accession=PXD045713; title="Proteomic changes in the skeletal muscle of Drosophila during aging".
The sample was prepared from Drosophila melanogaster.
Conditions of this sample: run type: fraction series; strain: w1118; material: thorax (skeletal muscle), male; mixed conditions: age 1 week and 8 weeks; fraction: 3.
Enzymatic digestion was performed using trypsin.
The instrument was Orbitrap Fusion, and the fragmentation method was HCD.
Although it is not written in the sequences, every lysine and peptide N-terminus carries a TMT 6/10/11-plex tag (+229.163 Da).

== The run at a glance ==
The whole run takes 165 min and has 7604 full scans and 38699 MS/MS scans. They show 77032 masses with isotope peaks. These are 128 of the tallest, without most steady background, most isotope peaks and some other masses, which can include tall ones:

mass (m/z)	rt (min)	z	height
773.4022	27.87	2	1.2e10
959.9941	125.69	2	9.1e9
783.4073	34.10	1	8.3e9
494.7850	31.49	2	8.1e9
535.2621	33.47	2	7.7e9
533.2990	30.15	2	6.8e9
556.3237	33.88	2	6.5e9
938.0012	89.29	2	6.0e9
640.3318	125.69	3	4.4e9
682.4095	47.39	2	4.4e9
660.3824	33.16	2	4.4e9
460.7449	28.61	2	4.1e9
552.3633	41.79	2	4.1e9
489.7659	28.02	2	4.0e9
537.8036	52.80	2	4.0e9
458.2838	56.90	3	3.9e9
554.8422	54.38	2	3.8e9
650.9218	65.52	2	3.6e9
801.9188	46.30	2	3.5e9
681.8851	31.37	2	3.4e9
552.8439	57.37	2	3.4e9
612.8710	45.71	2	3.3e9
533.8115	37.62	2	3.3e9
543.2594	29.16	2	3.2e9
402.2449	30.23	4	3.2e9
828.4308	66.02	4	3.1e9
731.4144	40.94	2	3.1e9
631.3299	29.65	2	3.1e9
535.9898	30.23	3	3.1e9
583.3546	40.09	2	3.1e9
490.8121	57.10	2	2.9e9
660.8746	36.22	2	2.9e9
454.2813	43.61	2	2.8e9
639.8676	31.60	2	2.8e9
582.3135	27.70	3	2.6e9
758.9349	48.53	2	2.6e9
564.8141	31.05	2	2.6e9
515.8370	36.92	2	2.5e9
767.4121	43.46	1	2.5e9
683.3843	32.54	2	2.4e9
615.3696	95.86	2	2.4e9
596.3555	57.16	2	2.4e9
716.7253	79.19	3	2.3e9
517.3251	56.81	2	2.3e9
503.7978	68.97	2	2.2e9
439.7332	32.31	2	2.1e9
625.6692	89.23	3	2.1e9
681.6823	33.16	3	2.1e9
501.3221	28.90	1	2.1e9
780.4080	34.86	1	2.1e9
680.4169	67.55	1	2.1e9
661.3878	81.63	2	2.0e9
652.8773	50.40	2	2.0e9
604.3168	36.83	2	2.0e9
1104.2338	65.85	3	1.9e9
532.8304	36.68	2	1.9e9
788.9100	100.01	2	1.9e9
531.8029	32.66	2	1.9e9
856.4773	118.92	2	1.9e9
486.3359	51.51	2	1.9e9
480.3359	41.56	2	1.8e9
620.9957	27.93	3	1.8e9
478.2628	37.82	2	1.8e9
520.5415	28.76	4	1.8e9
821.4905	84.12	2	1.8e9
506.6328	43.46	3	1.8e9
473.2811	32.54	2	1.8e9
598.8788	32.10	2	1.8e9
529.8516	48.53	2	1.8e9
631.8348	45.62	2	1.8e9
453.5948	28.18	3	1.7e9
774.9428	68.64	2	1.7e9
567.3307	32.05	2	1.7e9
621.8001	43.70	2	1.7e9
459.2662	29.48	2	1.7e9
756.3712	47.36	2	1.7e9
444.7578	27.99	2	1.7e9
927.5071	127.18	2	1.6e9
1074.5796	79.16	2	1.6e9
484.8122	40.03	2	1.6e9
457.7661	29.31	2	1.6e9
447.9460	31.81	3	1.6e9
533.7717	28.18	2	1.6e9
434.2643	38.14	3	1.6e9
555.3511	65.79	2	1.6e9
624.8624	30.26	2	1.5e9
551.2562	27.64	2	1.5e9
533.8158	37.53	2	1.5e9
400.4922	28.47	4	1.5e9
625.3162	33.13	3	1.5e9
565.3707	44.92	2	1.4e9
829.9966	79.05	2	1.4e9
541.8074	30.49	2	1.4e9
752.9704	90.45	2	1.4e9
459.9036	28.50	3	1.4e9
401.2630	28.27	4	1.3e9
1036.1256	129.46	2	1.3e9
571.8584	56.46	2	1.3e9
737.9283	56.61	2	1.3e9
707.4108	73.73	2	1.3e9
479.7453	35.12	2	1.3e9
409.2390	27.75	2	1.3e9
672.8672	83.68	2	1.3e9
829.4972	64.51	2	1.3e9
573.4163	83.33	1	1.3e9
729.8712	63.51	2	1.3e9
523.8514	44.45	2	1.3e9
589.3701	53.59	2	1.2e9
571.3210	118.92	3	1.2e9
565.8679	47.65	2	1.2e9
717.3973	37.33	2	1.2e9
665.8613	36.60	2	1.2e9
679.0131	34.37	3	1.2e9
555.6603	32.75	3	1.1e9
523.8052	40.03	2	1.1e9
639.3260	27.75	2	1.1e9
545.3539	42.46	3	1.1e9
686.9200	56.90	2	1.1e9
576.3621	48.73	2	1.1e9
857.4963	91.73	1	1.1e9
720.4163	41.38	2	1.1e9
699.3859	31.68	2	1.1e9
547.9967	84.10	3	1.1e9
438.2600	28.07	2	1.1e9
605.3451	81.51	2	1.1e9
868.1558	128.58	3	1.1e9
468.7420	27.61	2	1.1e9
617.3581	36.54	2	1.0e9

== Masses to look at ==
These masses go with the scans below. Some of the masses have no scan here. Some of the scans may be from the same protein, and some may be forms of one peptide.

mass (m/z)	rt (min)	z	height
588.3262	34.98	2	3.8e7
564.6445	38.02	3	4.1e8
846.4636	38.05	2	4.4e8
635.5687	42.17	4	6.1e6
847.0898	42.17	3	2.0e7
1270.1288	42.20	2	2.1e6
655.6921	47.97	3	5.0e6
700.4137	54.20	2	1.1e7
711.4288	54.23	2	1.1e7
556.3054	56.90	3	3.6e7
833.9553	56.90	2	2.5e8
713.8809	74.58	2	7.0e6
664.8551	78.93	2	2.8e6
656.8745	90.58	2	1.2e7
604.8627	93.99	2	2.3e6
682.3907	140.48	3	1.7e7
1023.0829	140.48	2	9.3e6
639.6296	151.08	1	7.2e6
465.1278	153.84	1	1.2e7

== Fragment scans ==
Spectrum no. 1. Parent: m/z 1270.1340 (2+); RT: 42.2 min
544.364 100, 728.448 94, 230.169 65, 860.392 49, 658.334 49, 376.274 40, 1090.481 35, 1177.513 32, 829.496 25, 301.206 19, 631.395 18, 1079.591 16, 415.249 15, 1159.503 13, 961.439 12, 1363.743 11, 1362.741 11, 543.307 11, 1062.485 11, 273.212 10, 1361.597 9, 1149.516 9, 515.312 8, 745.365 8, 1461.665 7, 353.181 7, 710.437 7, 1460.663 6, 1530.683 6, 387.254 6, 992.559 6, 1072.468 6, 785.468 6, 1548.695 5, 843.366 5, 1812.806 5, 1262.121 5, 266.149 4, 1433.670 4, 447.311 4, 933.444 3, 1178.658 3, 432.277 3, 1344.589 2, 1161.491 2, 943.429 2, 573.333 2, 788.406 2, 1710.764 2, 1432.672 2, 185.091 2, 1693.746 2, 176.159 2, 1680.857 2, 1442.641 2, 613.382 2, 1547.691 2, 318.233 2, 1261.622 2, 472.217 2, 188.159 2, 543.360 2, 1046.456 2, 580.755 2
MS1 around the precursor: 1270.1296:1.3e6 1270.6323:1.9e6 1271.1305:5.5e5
Shortlist: {"ANQDSDTESPSVSYTPSPAK": "99%"}
Source protein: Reticulon-like protein (Rtnl1, E1JHT6)
Interpreted peaks: {"y(1)+": 376.274, "y(2)+": 447.311, "y(3)+": 544.364, "y(4)+": 631.395, "y(5)+": 728.448, "y(6)+": 829.496, "y(7)+": 992.559, "y(8)+": 1079.591, "y(9)+": 1178.658, "y(11)+": 1362.741, "b(1)+": 301.206, "b(2)+": 415.249, "b(3)+": 543.307, "b(4)+": 658.334, "b(5)+": 745.365, "b(6)+": 860.392, "b(7)+": 961.439, "b(8)+": 1090.481, "b(9)+": 1177.513, "b(11)+": 1361.597, "b(12)+": 1460.663, "b(13)+": 1547.691, "b(14)+": 1710.764, "y(4)-H2O+": 613.382, "y(5)-H2O+": 710.437, "b(6)-NH3+": 843.366, "b(7)-H2O+": 943.429, "b(8)-H2O+": 1072.468, "b(9)-H2O+": 1159.503, "b(13)-NH3+": 1530.683, "b(14)-NH3+": 1693.746, "a(1)+": 273.212, "a(2)+": 387.254, "a(3)+": 515.312, "a(7)+": 933.444, "a(8)+": 1062.485, "a(9)+": 1149.516, "a(12)+": 1432.672, "precursor-NH3++": 1261.622, "internal SP": 185.091, "internal PSPA": 353.181, "intact tag": 230.169, "precursor-NH3++ iso1": 1262.121, "y(11)+ iso1": 1363.743, "b(12)+ iso1": 1461.665}

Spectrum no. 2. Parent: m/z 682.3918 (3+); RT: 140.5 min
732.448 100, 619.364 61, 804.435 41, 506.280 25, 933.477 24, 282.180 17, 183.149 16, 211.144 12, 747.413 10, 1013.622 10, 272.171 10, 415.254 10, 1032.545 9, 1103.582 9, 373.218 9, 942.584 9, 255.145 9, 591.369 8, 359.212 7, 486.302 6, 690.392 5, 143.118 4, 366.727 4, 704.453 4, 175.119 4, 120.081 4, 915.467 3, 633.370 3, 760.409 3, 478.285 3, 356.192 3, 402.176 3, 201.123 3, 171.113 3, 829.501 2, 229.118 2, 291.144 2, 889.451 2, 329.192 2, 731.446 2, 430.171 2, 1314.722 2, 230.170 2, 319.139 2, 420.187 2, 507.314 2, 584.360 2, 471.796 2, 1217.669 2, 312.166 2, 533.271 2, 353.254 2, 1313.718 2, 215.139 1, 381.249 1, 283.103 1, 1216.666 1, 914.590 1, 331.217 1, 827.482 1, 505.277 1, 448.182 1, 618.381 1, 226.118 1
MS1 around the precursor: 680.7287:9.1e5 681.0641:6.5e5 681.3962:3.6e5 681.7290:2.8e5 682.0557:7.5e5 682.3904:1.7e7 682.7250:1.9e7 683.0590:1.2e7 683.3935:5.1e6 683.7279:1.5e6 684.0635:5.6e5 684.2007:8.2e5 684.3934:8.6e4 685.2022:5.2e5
Shortlist: {"EFIIPIAVEGGGFITPR": "99%"}
Source protein: Nuak family kinase, isoform M (Nuak, A0A6H2EG35)
Interpreted peaks: {"y(1)+": 175.119, "y(2)+": 272.171, "y(3)+": 373.218, "y(4)+": 486.302, "y(5)+": 633.370, "y(6)+": 690.392, "y(7)+": 747.413, "y(8)+": 804.435, "y(9)+": 933.477, "y(10)+": 1032.545, "y(11)+": 1103.582, "y(12)+": 1216.666, "y(13)+": 1313.718, "b(1)+": 359.212, "b(2)+": 506.280, "b(3)+": 619.364, "b(4)+": 732.448, "b(5)+": 829.501, "b(6)+": 942.584, "b(7)+": 1013.622, "y(2)-NH3+": 255.145, "y(3)-NH3+": 356.192, "y(9)-H2O+": 915.467, "a(1)+": 331.217, "a(2)+": 478.285, "a(3)+": 591.369, "a(4)+": 704.453, "a(6)+": 914.590, "internal AV-CO": 143.118, "internal AV": 171.113, "internal IP-CO": 183.149, "internal VE-CO": 201.123, "internal IP": 211.144, "internal IT": 215.139, "internal VE": 229.118, "internal PIA": 282.180, "internal GGGF": 319.139, "internal PIAV": 381.249, "imm. F": 120.081, "intact tag": 230.170, "y(12)+ iso1": 1217.669, "y(13)+ iso1": 1314.722}

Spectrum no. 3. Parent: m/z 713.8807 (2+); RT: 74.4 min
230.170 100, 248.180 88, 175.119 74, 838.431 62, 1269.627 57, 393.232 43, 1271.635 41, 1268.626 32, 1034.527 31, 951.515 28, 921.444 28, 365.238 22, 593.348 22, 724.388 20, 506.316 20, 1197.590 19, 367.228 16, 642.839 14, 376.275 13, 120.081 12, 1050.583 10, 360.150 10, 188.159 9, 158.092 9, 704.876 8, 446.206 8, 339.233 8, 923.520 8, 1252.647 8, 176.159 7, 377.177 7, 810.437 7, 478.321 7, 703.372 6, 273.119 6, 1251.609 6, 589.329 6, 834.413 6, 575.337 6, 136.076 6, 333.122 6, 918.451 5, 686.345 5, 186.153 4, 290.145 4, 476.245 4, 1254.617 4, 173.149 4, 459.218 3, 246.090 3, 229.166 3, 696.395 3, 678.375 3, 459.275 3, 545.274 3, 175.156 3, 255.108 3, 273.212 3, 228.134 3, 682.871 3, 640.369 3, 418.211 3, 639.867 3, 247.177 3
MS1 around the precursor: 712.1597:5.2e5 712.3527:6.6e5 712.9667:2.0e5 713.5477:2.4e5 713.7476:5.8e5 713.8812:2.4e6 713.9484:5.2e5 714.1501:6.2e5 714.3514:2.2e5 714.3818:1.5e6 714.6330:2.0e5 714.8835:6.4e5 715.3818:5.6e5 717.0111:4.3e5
Shortlist: {"YISMNLVSDR": "99%"}
Source protein: Lethal(2) giant larvae protein (l(2)gl, P08111)
Interpreted peaks: {"y(1)+": 175.119, "y(2)+": 290.145, "y(3)+": 377.177, "y(4)+": 476.245, "y(5)+": 589.329, "y(6)+": 703.372, "y(7)+": 834.413, "y(8)+": 921.444, "y(9)+": 1034.527, "b(1)+": 393.232, "b(2)+": 506.316, "b(3)+": 593.348, "b(4)+": 724.388, "b(5)+": 838.431, "b(6)+": 951.515, "b(7)+": 1050.583, "b(9)+": 1252.647, "y(1)-NH3+": 158.092, "y(2)-NH3+": 273.119, "y(3)-NH3+": 360.150, "y(4)-NH3+": 459.218, "y(6)-NH3+": 686.345, "b(3)-H2O+": 575.337, "a(1)+": 365.238, "a(2)+": 478.321, "a(4)+": 696.395, "a(5)+": 810.437, "a(6)+": 923.520, "precursor-H2O++": 704.876, "internal NL": 228.134, "internal MN": 246.090, "internal SMN": 333.122, "internal ISMN": 446.206, "imm. Y": 136.076, "intact tag": 230.170}

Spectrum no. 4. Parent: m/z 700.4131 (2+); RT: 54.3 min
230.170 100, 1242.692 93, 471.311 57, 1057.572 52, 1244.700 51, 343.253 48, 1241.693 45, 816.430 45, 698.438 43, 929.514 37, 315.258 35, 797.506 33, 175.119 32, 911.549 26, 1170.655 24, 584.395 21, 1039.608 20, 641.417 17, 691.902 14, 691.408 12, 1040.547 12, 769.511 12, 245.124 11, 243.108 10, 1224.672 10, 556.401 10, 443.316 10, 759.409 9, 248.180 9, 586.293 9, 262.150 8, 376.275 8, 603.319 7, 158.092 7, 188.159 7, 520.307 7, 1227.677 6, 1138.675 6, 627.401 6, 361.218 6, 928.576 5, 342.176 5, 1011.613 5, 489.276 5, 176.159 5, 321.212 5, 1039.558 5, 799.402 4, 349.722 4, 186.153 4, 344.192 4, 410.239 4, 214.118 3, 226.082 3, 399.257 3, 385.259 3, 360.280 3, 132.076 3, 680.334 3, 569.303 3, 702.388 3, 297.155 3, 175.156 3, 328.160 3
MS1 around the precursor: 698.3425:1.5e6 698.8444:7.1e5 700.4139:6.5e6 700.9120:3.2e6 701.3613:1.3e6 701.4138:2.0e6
Shortlist: {"LQLGGVNQVSR": "99%"}
Source protein: GH06117p (pst, Q8IQ80)
Interpreted peaks: {"y(1)+": 175.119, "y(2)+": 262.150, "y(3)+": 361.218, "y(4)+": 489.276, "y(5)+": 603.319, "y(6)+": 702.388, "y(7)+": 759.409, "y(8)+": 816.430, "y(9)+": 929.514, "y(10)+": 1057.572, "b(1)+": 343.253, "b(2)+": 471.311, "b(3)+": 584.395, "b(4)+": 641.417, "b(5)+": 698.438, "b(6)+": 797.506, "b(7)+": 911.549, "b(8)+": 1039.608, "b(9)+": 1138.675, "y(1)-NH3+": 158.092, "y(2)-NH3+": 245.124, "y(3)-NH3+": 344.192, "y(5)-NH3+": 586.293, "y(8)-NH3+": 799.402, "y(10)-H2O+": 1039.558, "y(10)-NH3+": 1040.547, "a(1)+": 315.258, "a(2)+": 443.316, "a(3)+": 556.401, "a(6)+": 769.511, "a(8)+": 1011.613, "precursor-H2O++": 691.408, "precursor-NH3++": 691.902, "internal VN": 214.118, "internal NQ": 243.108, "internal GGVN": 328.160, "internal VNQ": 342.176, "intact tag": 230.170}

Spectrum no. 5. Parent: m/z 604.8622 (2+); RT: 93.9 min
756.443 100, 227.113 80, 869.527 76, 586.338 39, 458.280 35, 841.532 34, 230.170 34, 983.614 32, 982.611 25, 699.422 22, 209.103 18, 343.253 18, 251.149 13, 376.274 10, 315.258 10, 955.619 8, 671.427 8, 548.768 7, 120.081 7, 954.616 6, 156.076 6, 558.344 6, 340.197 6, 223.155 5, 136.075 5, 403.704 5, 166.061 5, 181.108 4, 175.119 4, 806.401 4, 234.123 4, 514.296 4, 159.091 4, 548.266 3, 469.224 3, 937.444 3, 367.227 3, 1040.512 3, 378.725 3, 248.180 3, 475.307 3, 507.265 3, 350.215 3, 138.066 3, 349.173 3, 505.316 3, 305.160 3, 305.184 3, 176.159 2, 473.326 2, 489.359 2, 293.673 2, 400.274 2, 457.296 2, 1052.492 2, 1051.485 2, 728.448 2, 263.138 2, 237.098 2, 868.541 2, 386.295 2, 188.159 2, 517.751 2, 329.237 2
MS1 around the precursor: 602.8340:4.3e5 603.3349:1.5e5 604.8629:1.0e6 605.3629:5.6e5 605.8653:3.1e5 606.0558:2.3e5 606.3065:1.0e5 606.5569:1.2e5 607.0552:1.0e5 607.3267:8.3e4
Shortlist: {"LDQLGLLHA": "99%"}
Source protein: IP12392p (Dmel\CG31436, Q8IMT3)
Interpreted peaks: {"y(2)+": 227.113, "y(3)+": 340.197, "b(1)+": 343.253, "b(2)+": 458.280, "b(3)+": 586.338, "b(4)+": 699.422, "b(5)+": 756.443, "b(6)+": 869.527, "b(7)+": 982.611, "y(2)-H2O+": 209.103, "a(1)+": 315.258, "a(3)+": 558.344, "a(4)+": 671.427, "a(5)+": 728.448, "a(6)+": 841.532, "a(7)+": 954.616, "internal LH-CO": 223.155, "internal LH": 251.149, "intact tag": 230.170}

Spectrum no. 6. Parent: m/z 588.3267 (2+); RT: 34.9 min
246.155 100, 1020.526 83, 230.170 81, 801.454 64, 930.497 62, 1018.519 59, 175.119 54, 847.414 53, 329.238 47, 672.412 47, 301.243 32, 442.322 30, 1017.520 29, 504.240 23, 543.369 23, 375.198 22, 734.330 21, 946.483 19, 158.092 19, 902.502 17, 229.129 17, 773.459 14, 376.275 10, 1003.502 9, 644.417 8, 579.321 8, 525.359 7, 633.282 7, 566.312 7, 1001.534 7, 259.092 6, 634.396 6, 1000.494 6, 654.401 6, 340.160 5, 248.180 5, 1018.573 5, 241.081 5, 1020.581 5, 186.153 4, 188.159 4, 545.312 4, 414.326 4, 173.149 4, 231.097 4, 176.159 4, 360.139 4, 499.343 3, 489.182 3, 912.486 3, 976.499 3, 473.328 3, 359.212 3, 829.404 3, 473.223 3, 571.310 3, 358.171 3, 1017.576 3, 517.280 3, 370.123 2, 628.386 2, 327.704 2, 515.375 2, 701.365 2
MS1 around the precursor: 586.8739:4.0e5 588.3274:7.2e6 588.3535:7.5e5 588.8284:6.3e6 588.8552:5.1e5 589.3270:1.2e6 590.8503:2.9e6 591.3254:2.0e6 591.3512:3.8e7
Shortlist: {"VLTEEEAR": "99%"}
Source protein: Nuak family kinase, isoform M (Nuak, A0A6H2EG35)
Interpreted peaks: {"y(1)+": 175.119, "y(2)+": 246.155, "y(3)+": 375.198, "y(4)+": 504.240, "y(5)+": 633.282, "y(6)+": 734.330, "y(7)+": 847.414, "b(1)+": 329.238, "b(2)+": 442.322, "b(3)+": 543.369, "b(4)+": 672.412, "b(5)+": 801.454, "b(6)+": 930.497, "b(7)+": 1001.534, "y(1)-NH3+": 158.092, "y(2)-NH3+": 229.129, "y(3)-NH3+": 358.171, "y(7)-H2O+": 829.404, "b(3)-H2O+": 525.359, "b(4)-H2O+": 654.401, "b(6)-H2O+": 912.486, "a(1)+": 301.243, "a(2)+": 414.326, "a(3)+": 515.375, "a(4)+": 644.417, "a(5)+": 773.459, "a(6)+": 902.502, "precursor-H2O++": 579.321, "internal TE": 231.097, "internal EE-H2O": 241.081, "internal EE": 259.092, "internal TEE": 360.139, "internal LTEE": 473.223, "internal TEEE": 489.182, "intact tag": 230.170}

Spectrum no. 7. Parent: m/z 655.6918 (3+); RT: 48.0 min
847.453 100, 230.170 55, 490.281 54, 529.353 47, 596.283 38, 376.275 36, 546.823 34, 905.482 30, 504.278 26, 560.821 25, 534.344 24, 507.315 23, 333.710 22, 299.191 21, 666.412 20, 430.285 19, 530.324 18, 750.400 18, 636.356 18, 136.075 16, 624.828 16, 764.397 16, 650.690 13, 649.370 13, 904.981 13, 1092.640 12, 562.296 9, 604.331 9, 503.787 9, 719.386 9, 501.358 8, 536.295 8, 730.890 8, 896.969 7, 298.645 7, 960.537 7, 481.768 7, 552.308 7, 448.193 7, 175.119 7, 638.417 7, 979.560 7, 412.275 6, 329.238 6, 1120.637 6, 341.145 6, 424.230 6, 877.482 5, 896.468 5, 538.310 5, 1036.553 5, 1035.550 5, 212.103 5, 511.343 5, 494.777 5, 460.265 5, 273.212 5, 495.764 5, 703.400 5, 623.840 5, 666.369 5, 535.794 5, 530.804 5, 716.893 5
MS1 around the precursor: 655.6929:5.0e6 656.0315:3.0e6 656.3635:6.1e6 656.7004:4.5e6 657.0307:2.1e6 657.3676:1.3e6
Shortlist: {"VTVHYTGTLDDGTK": "99%"}
Source protein: Peptidyl-prolyl cis-trans isomerase Fkbp12 (Fkbp12, P48375)
Interpreted peaks: {"y(1)+": 376.275, "y(3)+": 534.344, "y(4)+": 649.370, "y(5)+": 764.397, "y(6)+": 877.482, "y(8)+": 1035.550, "b(1)+": 329.238, "b(2)+": 430.285, "b(3)+": 529.353, "b(4)+": 666.412, "b(4)++": 333.710, "b(2)-H2O+": 412.275, "b(3)-H2O+": 511.343, "b(8)-H2O++": 535.794, "a(3)+": 501.358, "a(4)+": 638.417, "imm. Y": 136.075, "intact tag": 230.170, "y(8)+ iso1": 1036.553}

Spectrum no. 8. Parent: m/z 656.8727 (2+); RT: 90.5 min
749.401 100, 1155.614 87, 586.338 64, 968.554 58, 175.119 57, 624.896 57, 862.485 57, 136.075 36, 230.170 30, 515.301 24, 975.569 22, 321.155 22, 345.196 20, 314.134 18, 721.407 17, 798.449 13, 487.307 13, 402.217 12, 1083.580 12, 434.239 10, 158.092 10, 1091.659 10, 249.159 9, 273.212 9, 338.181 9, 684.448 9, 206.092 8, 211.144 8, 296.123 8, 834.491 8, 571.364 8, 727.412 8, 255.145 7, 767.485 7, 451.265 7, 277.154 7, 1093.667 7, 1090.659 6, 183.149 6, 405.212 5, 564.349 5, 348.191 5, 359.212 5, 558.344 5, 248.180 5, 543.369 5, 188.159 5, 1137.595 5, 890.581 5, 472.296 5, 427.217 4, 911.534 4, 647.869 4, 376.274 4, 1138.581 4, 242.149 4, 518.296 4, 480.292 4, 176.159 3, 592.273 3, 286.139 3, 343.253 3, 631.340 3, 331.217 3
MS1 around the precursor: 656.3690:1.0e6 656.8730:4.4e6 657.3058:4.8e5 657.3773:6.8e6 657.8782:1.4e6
Shortlist: {"DGLAYILYR": "99%"}
Source protein: AB hydrolase-1 domain-containing protein (Dmel\CG17097, E2QCS7)
Interpreted peaks: {"y(1)+": 175.119, "y(2)+": 338.181, "y(3)+": 451.265, "y(4)+": 564.349, "y(5)+": 727.412, "y(6)+": 798.449, "y(7)+": 911.534, "y(8)+": 968.554, "b(1)+": 345.196, "b(2)+": 402.217, "b(3)+": 515.301, "b(4)+": 586.338, "b(5)+": 749.401, "b(6)+": 862.485, "b(7)+": 975.569, "y(1)-NH3+": 158.092, "y(2)-NH3+": 321.155, "y(3)-NH3+": 434.239, "a(3)+": 487.307, "a(4)+": 558.344, "a(5)+": 721.407, "a(6)+": 834.491, "precursor-H2O++": 647.869, "internal GLA": 242.149, "internal YI-CO": 249.159, "internal YI": 277.154, "internal LAY": 348.191, "internal GLAY": 405.212, "imm. Y": 136.075, "intact tag": 230.170}

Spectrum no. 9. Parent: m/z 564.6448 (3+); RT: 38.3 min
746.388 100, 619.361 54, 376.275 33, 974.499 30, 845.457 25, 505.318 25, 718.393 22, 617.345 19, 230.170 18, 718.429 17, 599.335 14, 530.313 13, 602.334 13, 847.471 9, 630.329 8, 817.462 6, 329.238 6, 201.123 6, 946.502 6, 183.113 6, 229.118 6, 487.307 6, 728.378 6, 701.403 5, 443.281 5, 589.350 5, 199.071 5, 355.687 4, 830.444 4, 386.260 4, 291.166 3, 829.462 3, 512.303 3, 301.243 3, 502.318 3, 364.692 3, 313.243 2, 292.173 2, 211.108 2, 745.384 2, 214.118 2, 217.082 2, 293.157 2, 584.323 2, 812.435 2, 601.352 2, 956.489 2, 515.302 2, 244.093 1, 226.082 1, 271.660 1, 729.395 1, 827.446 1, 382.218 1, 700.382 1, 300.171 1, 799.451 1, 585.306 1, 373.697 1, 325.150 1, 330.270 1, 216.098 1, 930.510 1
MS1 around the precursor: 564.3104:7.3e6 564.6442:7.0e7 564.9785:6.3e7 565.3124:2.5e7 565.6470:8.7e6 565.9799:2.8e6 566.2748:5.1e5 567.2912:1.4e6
Shortlist: {"VGGSSEVEVNEK": "99%"}
Source protein: Heat shock protein 60A (Hsp60A, O02649)
Interpreted peaks: {"y(1)+": 376.275, "y(2)+": 505.318, "y(3)+": 619.361, "y(4)+": 718.429, "y(5)+": 847.471, "b(1)+": 329.238, "b(2)+": 386.260, "b(3)+": 443.281, "b(4)+": 530.313, "b(5)+": 617.345, "b(6)+": 746.388, "b(7)+": 845.457, "b(8)+": 974.499, "y(2)-H2O+": 487.307, "y(3)-H2O+": 601.352, "y(3)-NH3+": 602.334, "y(4)-NH3+": 701.403, "y(5)-H2O+": 829.462, "y(5)-NH3+": 830.444, "b(4)-H2O+": 512.303, "b(5)-H2O+": 599.335, "b(6)-H2O+": 728.378, "b(7)-H2O+": 827.446, "b(8)-H2O+": 956.489, "a(1)+": 301.243, "a(4)+": 502.318, "a(5)+": 589.350, "a(6)+": 718.393, "a(7)+": 817.462, "a(8)+": 946.502, "internal SE-H2O": 199.071, "internal EV-CO": 201.123, "internal EV-H2O": 211.108, "internal VN": 214.118, "internal NE-CO": 216.098, "internal SE": 217.082, "internal NE-H2O": 226.082, "internal EV": 229.118, "internal NE": 244.093, "intact tag": 230.170}

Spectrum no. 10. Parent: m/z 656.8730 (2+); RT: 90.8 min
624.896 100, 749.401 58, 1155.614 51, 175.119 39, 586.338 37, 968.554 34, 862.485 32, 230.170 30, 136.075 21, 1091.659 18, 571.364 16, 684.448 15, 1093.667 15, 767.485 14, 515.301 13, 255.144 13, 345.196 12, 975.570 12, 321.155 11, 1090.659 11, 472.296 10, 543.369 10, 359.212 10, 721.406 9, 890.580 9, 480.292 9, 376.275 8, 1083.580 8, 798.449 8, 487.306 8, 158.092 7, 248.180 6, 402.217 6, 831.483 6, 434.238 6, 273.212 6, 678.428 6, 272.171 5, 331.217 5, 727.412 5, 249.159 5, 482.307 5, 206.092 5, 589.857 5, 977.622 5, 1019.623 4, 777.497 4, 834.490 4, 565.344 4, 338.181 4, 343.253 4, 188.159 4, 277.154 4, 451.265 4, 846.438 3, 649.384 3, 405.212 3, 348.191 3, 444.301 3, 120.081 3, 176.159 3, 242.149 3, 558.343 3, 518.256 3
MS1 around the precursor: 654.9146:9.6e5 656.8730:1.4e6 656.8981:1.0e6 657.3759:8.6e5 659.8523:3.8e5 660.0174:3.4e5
The same precursor as scan 8 and at about the same time. Shared peaks include that scan's b(6)+, b(7)+, y(1)+, y(2)+, y(3)+, y(5)+, y(6)+ and y(8)+.
Shortlist: {"DGLAYILYR": "99%"}
Source protein: AB hydrolase-1 domain-containing protein (Dmel\CG17097, E2QCS7)
Interpreted peaks: {"y(1)+": 175.119, "y(2)+": 338.181, "y(3)+": 451.265, "y(5)+": 727.412, "y(6)+": 798.449, "y(8)+": 968.554, "b(1)+": 345.196, "b(2)+": 402.217, "b(3)+": 515.301, "b(4)+": 586.338, "b(5)+": 749.401, "b(6)+": 862.485, "b(7)+": 975.570, "y(1)-NH3+": 158.092, "y(2)-NH3+": 321.155, "y(3)-NH3+": 434.238, "a(3)+": 487.306, "a(4)+": 558.343, "a(5)+": 721.406, "a(6)+": 834.490, "internal GLA": 242.149, "internal YI-CO": 249.159, "internal YI": 277.154, "internal LAY": 348.191, "internal GLAY": 405.212, "imm. Y": 136.075, "intact tag": 230.170}

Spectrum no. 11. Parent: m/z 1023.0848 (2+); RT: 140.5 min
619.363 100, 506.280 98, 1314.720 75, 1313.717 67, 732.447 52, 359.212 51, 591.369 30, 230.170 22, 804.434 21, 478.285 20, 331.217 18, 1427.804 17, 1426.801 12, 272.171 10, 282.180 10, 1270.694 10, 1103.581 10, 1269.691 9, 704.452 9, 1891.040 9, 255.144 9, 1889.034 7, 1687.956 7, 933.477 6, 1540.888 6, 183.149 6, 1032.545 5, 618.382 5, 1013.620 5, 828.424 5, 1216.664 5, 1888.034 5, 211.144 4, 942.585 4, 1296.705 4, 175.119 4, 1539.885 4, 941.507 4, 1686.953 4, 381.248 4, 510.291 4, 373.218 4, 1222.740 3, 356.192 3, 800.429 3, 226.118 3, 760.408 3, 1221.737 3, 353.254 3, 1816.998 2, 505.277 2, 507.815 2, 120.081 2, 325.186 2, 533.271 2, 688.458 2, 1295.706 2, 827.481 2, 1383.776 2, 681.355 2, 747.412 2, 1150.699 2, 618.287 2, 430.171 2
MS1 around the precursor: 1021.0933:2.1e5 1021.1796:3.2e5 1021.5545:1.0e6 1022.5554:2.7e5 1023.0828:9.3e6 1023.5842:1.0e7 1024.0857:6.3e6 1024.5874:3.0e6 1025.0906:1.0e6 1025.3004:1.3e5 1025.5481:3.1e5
The same neutral mass as scan 2, at another charge and at about the same time. The peaks in common include scan 2's y(3)+, y(7)+, y(8)+, y(9)+, y(10)+, y(11)+, y(12)+ and y(13)+.
Shortlist: {"EFIIPIAVEGGGFITPR": "99%"}
Source protein: Nuak family kinase, isoform M (Nuak, A0A6H2EG35)
Interpreted peaks: {"y(1)+": 175.119, "y(2)+": 272.171, "y(3)+": 373.218, "y(7)+": 747.412, "y(8)+": 804.434, "y(9)+": 933.477, "y(10)+": 1032.545, "y(11)+": 1103.581, "y(12)+": 1216.664, "y(13)+": 1313.717, "y(14)+": 1426.801, "y(15)+": 1539.885, "y(16)+": 1686.953, "b(1)+": 359.212, "b(2)+": 506.280, "b(3)+": 619.363, "b(4)+": 732.447, "b(6)+": 942.585, "b(7)+": 1013.620, "y(2)-NH3+": 255.144, "y(3)-NH3+": 356.192, "y(13)-H2O+": 1295.706, "a(1)+": 331.217, "a(2)+": 478.285, "a(3)+": 591.369, "a(4)+": 704.452, "internal IP-CO": 183.149, "internal IP": 211.144, "internal PIA": 282.180, "internal PIAV": 381.248, "internal PIAVE": 510.291, "imm. F": 120.081, "intact tag": 230.170, "y(13)+ iso1": 1314.720, "y(14)+ iso1": 1427.804, "y(15)+ iso1": 1540.888, "y(16)+ iso1": 1687.956}

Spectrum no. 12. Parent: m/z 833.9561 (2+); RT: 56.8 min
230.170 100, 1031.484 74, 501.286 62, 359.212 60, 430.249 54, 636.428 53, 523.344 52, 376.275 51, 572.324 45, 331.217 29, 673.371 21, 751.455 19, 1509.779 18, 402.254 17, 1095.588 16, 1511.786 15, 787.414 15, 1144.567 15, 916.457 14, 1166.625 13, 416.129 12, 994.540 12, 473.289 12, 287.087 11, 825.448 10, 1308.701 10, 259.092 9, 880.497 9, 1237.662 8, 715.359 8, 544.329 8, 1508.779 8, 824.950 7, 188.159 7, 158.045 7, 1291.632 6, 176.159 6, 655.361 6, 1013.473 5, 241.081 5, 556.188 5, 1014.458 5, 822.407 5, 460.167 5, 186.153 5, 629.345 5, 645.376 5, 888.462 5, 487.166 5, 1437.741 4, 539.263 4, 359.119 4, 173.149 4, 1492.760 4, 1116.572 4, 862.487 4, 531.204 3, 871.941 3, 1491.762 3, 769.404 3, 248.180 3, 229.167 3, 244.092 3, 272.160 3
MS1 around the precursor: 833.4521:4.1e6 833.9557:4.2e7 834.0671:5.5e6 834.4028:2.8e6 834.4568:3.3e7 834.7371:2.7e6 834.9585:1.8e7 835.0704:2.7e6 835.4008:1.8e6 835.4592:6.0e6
Shortlist: {"EAAATNEDIFK": "99%"}
Source protein: Reticulon-like protein (Rtnl1, E1JHT6)
Interpreted peaks: {"y(1)+": 376.275, "y(2)+": 523.344, "y(3)+": 636.428, "y(4)+": 751.455, "y(5)+": 880.497, "y(6)+": 994.540, "y(7)+": 1095.588, "y(8)+": 1166.625, "y(9)+": 1237.662, "y(10)+": 1308.701, "b(1)+": 359.212, "b(2)+": 430.249, "b(3)+": 501.286, "b(4)+": 572.324, "b(5)+": 673.371, "b(6)+": 787.414, "b(7)+": 916.457, "b(8)+": 1031.484, "b(9)+": 1144.567, "b(10)+": 1291.632, "y(5)-H2O+": 862.487, "b(5)-H2O+": 655.361, "b(6)-H2O+": 769.404, "b(8)-H2O+": 1013.473, "b(8)-NH3+": 1014.458, "a(1)+": 331.217, "a(2)+": 402.254, "a(3)+": 473.289, "a(4)+": 544.329, "a(5)+": 645.376, "a(7)+": 888.462, "a(9)+": 1116.572, "precursor-H2O++": 824.950, "precursor-NH3++": 825.448, "internal NE": 244.092, "internal NED": 359.119, "internal TNED": 460.167, "intact tag": 230.170}

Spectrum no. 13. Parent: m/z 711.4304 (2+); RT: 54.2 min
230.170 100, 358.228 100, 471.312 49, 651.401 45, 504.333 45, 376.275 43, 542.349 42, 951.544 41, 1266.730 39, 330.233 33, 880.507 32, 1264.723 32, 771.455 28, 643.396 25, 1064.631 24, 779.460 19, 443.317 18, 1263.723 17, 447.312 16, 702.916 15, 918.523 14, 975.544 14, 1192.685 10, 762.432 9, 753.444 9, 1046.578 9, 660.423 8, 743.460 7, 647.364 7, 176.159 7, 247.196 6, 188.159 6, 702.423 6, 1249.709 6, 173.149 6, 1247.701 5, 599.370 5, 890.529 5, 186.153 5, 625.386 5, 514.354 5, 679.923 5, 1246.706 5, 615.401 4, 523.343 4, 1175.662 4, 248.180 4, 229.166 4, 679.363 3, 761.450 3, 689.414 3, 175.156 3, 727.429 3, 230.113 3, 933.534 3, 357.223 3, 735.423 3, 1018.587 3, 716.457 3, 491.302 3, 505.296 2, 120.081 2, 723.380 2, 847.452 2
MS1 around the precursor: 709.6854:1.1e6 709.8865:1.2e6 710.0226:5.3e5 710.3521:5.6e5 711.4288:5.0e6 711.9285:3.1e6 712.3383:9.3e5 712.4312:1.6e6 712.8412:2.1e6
Shortlist: {"QIATQFGAK": "99%"}
Source protein: LD35289p (Dmel\CG8003, Q9VTB0)
Interpreted peaks: {"y(1)+": 376.275, "y(2)+": 447.312, "y(3)+": 504.333, "y(4)+": 651.401, "y(5)+": 779.460, "y(6)+": 880.507, "y(7)+": 951.544, "y(8)+": 1064.631, "b(1)+": 358.228, "b(2)+": 471.312, "b(3)+": 542.349, "b(4)+": 643.396, "b(5)+": 771.455, "b(6)+": 918.523, "b(7)+": 975.544, "b(8)+": 1046.578, "y(5)-NH3+": 762.432, "y(7)-H2O+": 933.534, "b(4)-H2O+": 625.386, "b(5)-H2O+": 753.444, "a(1)+": 330.233, "a(2)+": 443.317, "a(3)+": 514.354, "a(4)+": 615.401, "a(5)+": 743.460, "a(6)+": 890.529, "a(8)+": 1018.587, "precursor-H2O++": 702.423, "precursor-NH3++": 702.916, "internal TQ": 230.113, "imm. F": 120.081, "intact tag": 230.170}

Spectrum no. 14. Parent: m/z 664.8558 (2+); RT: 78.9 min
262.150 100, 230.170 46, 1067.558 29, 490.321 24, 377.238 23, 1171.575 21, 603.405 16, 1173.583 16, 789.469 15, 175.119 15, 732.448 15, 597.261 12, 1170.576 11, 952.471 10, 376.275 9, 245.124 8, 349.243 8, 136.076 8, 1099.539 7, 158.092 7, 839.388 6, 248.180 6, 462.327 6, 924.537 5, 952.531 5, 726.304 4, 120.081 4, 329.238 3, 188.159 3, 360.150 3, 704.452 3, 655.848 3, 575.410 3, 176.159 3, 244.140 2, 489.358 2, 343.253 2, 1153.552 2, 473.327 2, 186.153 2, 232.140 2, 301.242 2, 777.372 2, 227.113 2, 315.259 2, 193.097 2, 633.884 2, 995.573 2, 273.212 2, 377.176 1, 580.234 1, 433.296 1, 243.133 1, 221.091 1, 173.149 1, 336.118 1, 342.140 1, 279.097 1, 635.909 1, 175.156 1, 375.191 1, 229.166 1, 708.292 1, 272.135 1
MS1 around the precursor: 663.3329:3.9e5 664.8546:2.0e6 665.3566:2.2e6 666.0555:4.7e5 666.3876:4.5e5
Shortlist: {"FLLEGYDSR": "99%"}
Source protein: Uncharacterized protein, isoform A (Dmel\CG8671, Q9VID5)
Interpreted peaks: {"y(1)+": 175.119, "y(2)+": 262.150, "y(3)+": 377.176, "y(5)+": 597.261, "y(6)+": 726.304, "y(7)+": 839.388, "y(8)+": 952.471, "b(1)+": 377.238, "b(2)+": 490.321, "b(3)+": 603.405, "b(4)+": 732.448, "b(5)+": 789.469, "b(6)+": 952.531, "b(7)+": 1067.558, "y(1)-NH3+": 158.092, "y(2)-H2O+": 244.140, "y(2)-NH3+": 245.124, "y(3)-NH3+": 360.150, "y(5)-NH3+": 580.234, "y(6)-H2O+": 708.292, "a(1)+": 349.243, "a(2)+": 462.327, "a(3)+": 575.410, "a(4)+": 704.452, "a(6)+": 924.537, "precursor-H2O++": 655.848, "internal GY-CO": 193.097, "internal GY": 221.091, "internal LE": 243.133, "internal YD": 279.097, "internal GYD": 336.118, "imm. F": 120.081, "imm. Y": 136.076, "intact tag": 230.170}

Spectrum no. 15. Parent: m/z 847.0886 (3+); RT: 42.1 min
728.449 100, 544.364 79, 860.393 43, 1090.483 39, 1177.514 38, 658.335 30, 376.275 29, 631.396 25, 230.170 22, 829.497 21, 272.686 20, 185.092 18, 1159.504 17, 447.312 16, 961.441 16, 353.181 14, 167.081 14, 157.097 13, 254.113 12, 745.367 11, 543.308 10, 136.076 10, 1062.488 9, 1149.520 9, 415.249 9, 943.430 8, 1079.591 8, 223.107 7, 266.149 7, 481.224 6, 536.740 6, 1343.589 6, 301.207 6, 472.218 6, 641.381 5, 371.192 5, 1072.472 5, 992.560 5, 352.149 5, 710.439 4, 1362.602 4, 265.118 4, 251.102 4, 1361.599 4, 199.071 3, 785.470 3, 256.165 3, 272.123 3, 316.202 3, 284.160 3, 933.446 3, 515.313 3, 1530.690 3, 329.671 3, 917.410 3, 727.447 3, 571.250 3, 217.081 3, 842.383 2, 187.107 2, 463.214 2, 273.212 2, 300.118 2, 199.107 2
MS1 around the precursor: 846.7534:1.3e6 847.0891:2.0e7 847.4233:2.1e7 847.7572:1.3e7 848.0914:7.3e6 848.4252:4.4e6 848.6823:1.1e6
Same neutral mass as scan 1, in a different charge state and at about the same time. Shared peaks include scan 1's y(1)+, y(2)+, y(3)+, y(4)+, y(5)+, y(6)+, y(7)+ and y(8)+.
Shortlist: {"ANQDSDTESPSVSYTPSPAK": "99%"}
Source protein: Reticulon-like protein (Rtnl1, E1JHT6)
Interpreted peaks: {"y(1)+": 376.275, "y(2)+": 447.312, "y(3)+": 544.364, "y(3)++": 272.686, "y(4)+": 631.396, "y(4)++": 316.202, "y(5)+": 728.449, "y(6)+": 829.497, "y(7)+": 992.560, "y(8)+": 1079.591, "b(1)+": 301.207, "b(2)+": 415.249, "b(3)+": 543.308, "b(4)+": 658.335, "b(5)+": 745.367, "b(6)+": 860.393, "b(7)+": 961.441, "b(8)+": 1090.483, "b(9)+": 1177.514, "b(11)+": 1361.599, "y(5)-H2O+": 710.439, "b(6)-H2O+": 842.383, "b(7)-H2O+": 943.430, "b(8)-H2O+": 1072.472, "b(9)-H2O+": 1159.504, "b(11)-H2O+": 1343.589, "a(1)+": 273.212, "a(3)+": 515.313, "a(7)+": 933.446, "a(8)+": 1062.488, "a(9)+": 1149.520, "internal SP-CO": 157.097, "internal SP-H2O": 167.081, "internal SP": 185.092, "internal SV": 187.107, "internal DT-H2O": 199.071, "internal TP": 199.107, "internal DT": 217.081, "internal SY-CO": 223.107, "internal SY": 251.102, "internal SPS-H2O": 254.113, "internal YT": 265.118, "internal PSV-H2O": 266.149, "internal SPS": 272.123, "internal PSV": 284.160, "internal SYT": 352.149, "internal PSPA": 353.181, "internal SPSV": 371.192, "imm. Y": 136.076, "intact tag": 230.170, "b(11)+ iso1": 1362.602}

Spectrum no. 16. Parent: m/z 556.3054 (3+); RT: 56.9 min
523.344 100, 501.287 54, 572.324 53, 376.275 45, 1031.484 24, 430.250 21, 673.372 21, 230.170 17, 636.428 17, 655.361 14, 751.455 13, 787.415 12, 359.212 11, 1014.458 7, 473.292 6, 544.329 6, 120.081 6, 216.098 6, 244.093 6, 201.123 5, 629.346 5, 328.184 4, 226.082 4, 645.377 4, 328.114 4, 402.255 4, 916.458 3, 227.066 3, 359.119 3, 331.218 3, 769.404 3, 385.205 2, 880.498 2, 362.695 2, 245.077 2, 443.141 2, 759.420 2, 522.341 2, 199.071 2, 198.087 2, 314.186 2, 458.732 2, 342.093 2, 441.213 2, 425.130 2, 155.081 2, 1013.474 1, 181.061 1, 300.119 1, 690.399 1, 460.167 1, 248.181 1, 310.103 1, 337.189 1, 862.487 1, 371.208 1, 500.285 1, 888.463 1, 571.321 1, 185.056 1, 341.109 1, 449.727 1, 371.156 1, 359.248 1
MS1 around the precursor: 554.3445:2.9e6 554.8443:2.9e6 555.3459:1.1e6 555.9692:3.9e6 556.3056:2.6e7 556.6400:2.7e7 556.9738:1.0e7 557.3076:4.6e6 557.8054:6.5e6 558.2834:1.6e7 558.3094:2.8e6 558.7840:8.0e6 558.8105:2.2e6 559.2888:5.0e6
Same neutral mass as scan 12, in a different charge state and at about the same time. The peaks in common include that scan's b(6)+, b(7)+, b(8)+, y(1)+, y(2)+, y(3)+, y(4)+ and y(5)+.
Shortlist: {"EAAATNEDIFK": "99%"}
Source protein: Reticulon-like protein (Rtnl1, E1JHT6)
Interpreted peaks: {"y(1)+": 376.275, "y(2)+": 523.344, "y(3)+": 636.428, "y(4)+": 751.455, "y(5)+": 880.498, "b(1)+": 359.212, "b(2)+": 430.250, "b(3)+": 501.287, "b(4)+": 572.324, "b(5)+": 673.372, "b(6)+": 787.415, "b(7)+": 916.458, "b(8)+": 1031.484, "y(1)-NH3+": 359.248, "y(5)-H2O+": 862.487, "b(5)-H2O+": 655.361, "b(6)-H2O+": 769.404, "b(8)-H2O+": 1013.474, "b(8)-NH3+": 1014.458, "a(1)+": 331.218, "a(2)+": 402.255, "a(3)+": 473.292, "a(4)+": 544.329, "a(5)+": 645.377, "a(6)+": 759.420, "a(7)+": 888.463, "internal TN-H2O": 198.087, "internal TN": 216.098, "internal NE-H2O": 226.082, "internal ED-H2O": 227.066, "internal NE": 244.093, "internal ED": 245.077, "internal NED-H2O": 341.109, "internal NED": 359.119, "internal TNED": 460.167, "imm. F": 120.081, "intact tag": 230.170}

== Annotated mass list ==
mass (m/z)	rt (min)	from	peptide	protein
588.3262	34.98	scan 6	VLTEEEAR	Nuak
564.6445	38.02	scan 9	VGGSSEVEVNEK	Hsp60A
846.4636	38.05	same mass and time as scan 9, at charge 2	VGGSSEVEVNEK	Hsp60A
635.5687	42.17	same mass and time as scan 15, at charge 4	ANQDSDTESPSVSYTPSPAK	Rtnl1
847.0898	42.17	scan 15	ANQDSDTESPSVSYTPSPAK	Rtnl1
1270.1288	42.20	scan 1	ANQDSDTESPSVSYTPSPAK	Rtnl1
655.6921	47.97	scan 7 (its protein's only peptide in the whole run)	VTVHYTGTLDDGTK	Fkbp12 (rests on one peptide)
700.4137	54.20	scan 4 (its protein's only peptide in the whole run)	LQLGGVNQVSR	pst (rests on one peptide)
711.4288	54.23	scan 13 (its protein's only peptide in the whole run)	QIATQFGAK	LD35289p (Q9VTB0) (rests on one peptide)
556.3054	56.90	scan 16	EAAATNEDIFK	Rtnl1
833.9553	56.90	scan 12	EAAATNEDIFK	Rtnl1
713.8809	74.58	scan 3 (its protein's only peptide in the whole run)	YISMNLVSDR	l(2)gl (rests on one peptide)
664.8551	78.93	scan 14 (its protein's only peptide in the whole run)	FLLEGYDSR	Uncharacterized protein, isoform A (Q9VID5) (rests on one peptide)
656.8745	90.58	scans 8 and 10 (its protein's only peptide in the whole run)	DGLAYILYR	AB hydrolase-1 domain-containing protein (E2QCS7) (rests on one peptide)
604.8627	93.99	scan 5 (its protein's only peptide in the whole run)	LDQLGLLHA	IP12392p (Q8IMT3) (rests on one peptide)
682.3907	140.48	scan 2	EFIIPIAVEGGGFITPR	Nuak
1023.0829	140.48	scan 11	EFIIPIAVEGGGFITPR	Nuak
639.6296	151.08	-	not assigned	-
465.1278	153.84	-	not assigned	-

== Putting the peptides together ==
- Scans 1, 12, 15 and 16: 2 peptides of Reticulon-like protein (Rtnl1, E1JHT6). These scans cover residues 11-21 and 227-246 of its 607 residues.
- Scans 2, 6 and 11: 2 peptides of Nuak family kinase, isoform M (Nuak, A0A6H2EG35). These scans cover residues 164-171 and 1196-1212 of its 2803 residues.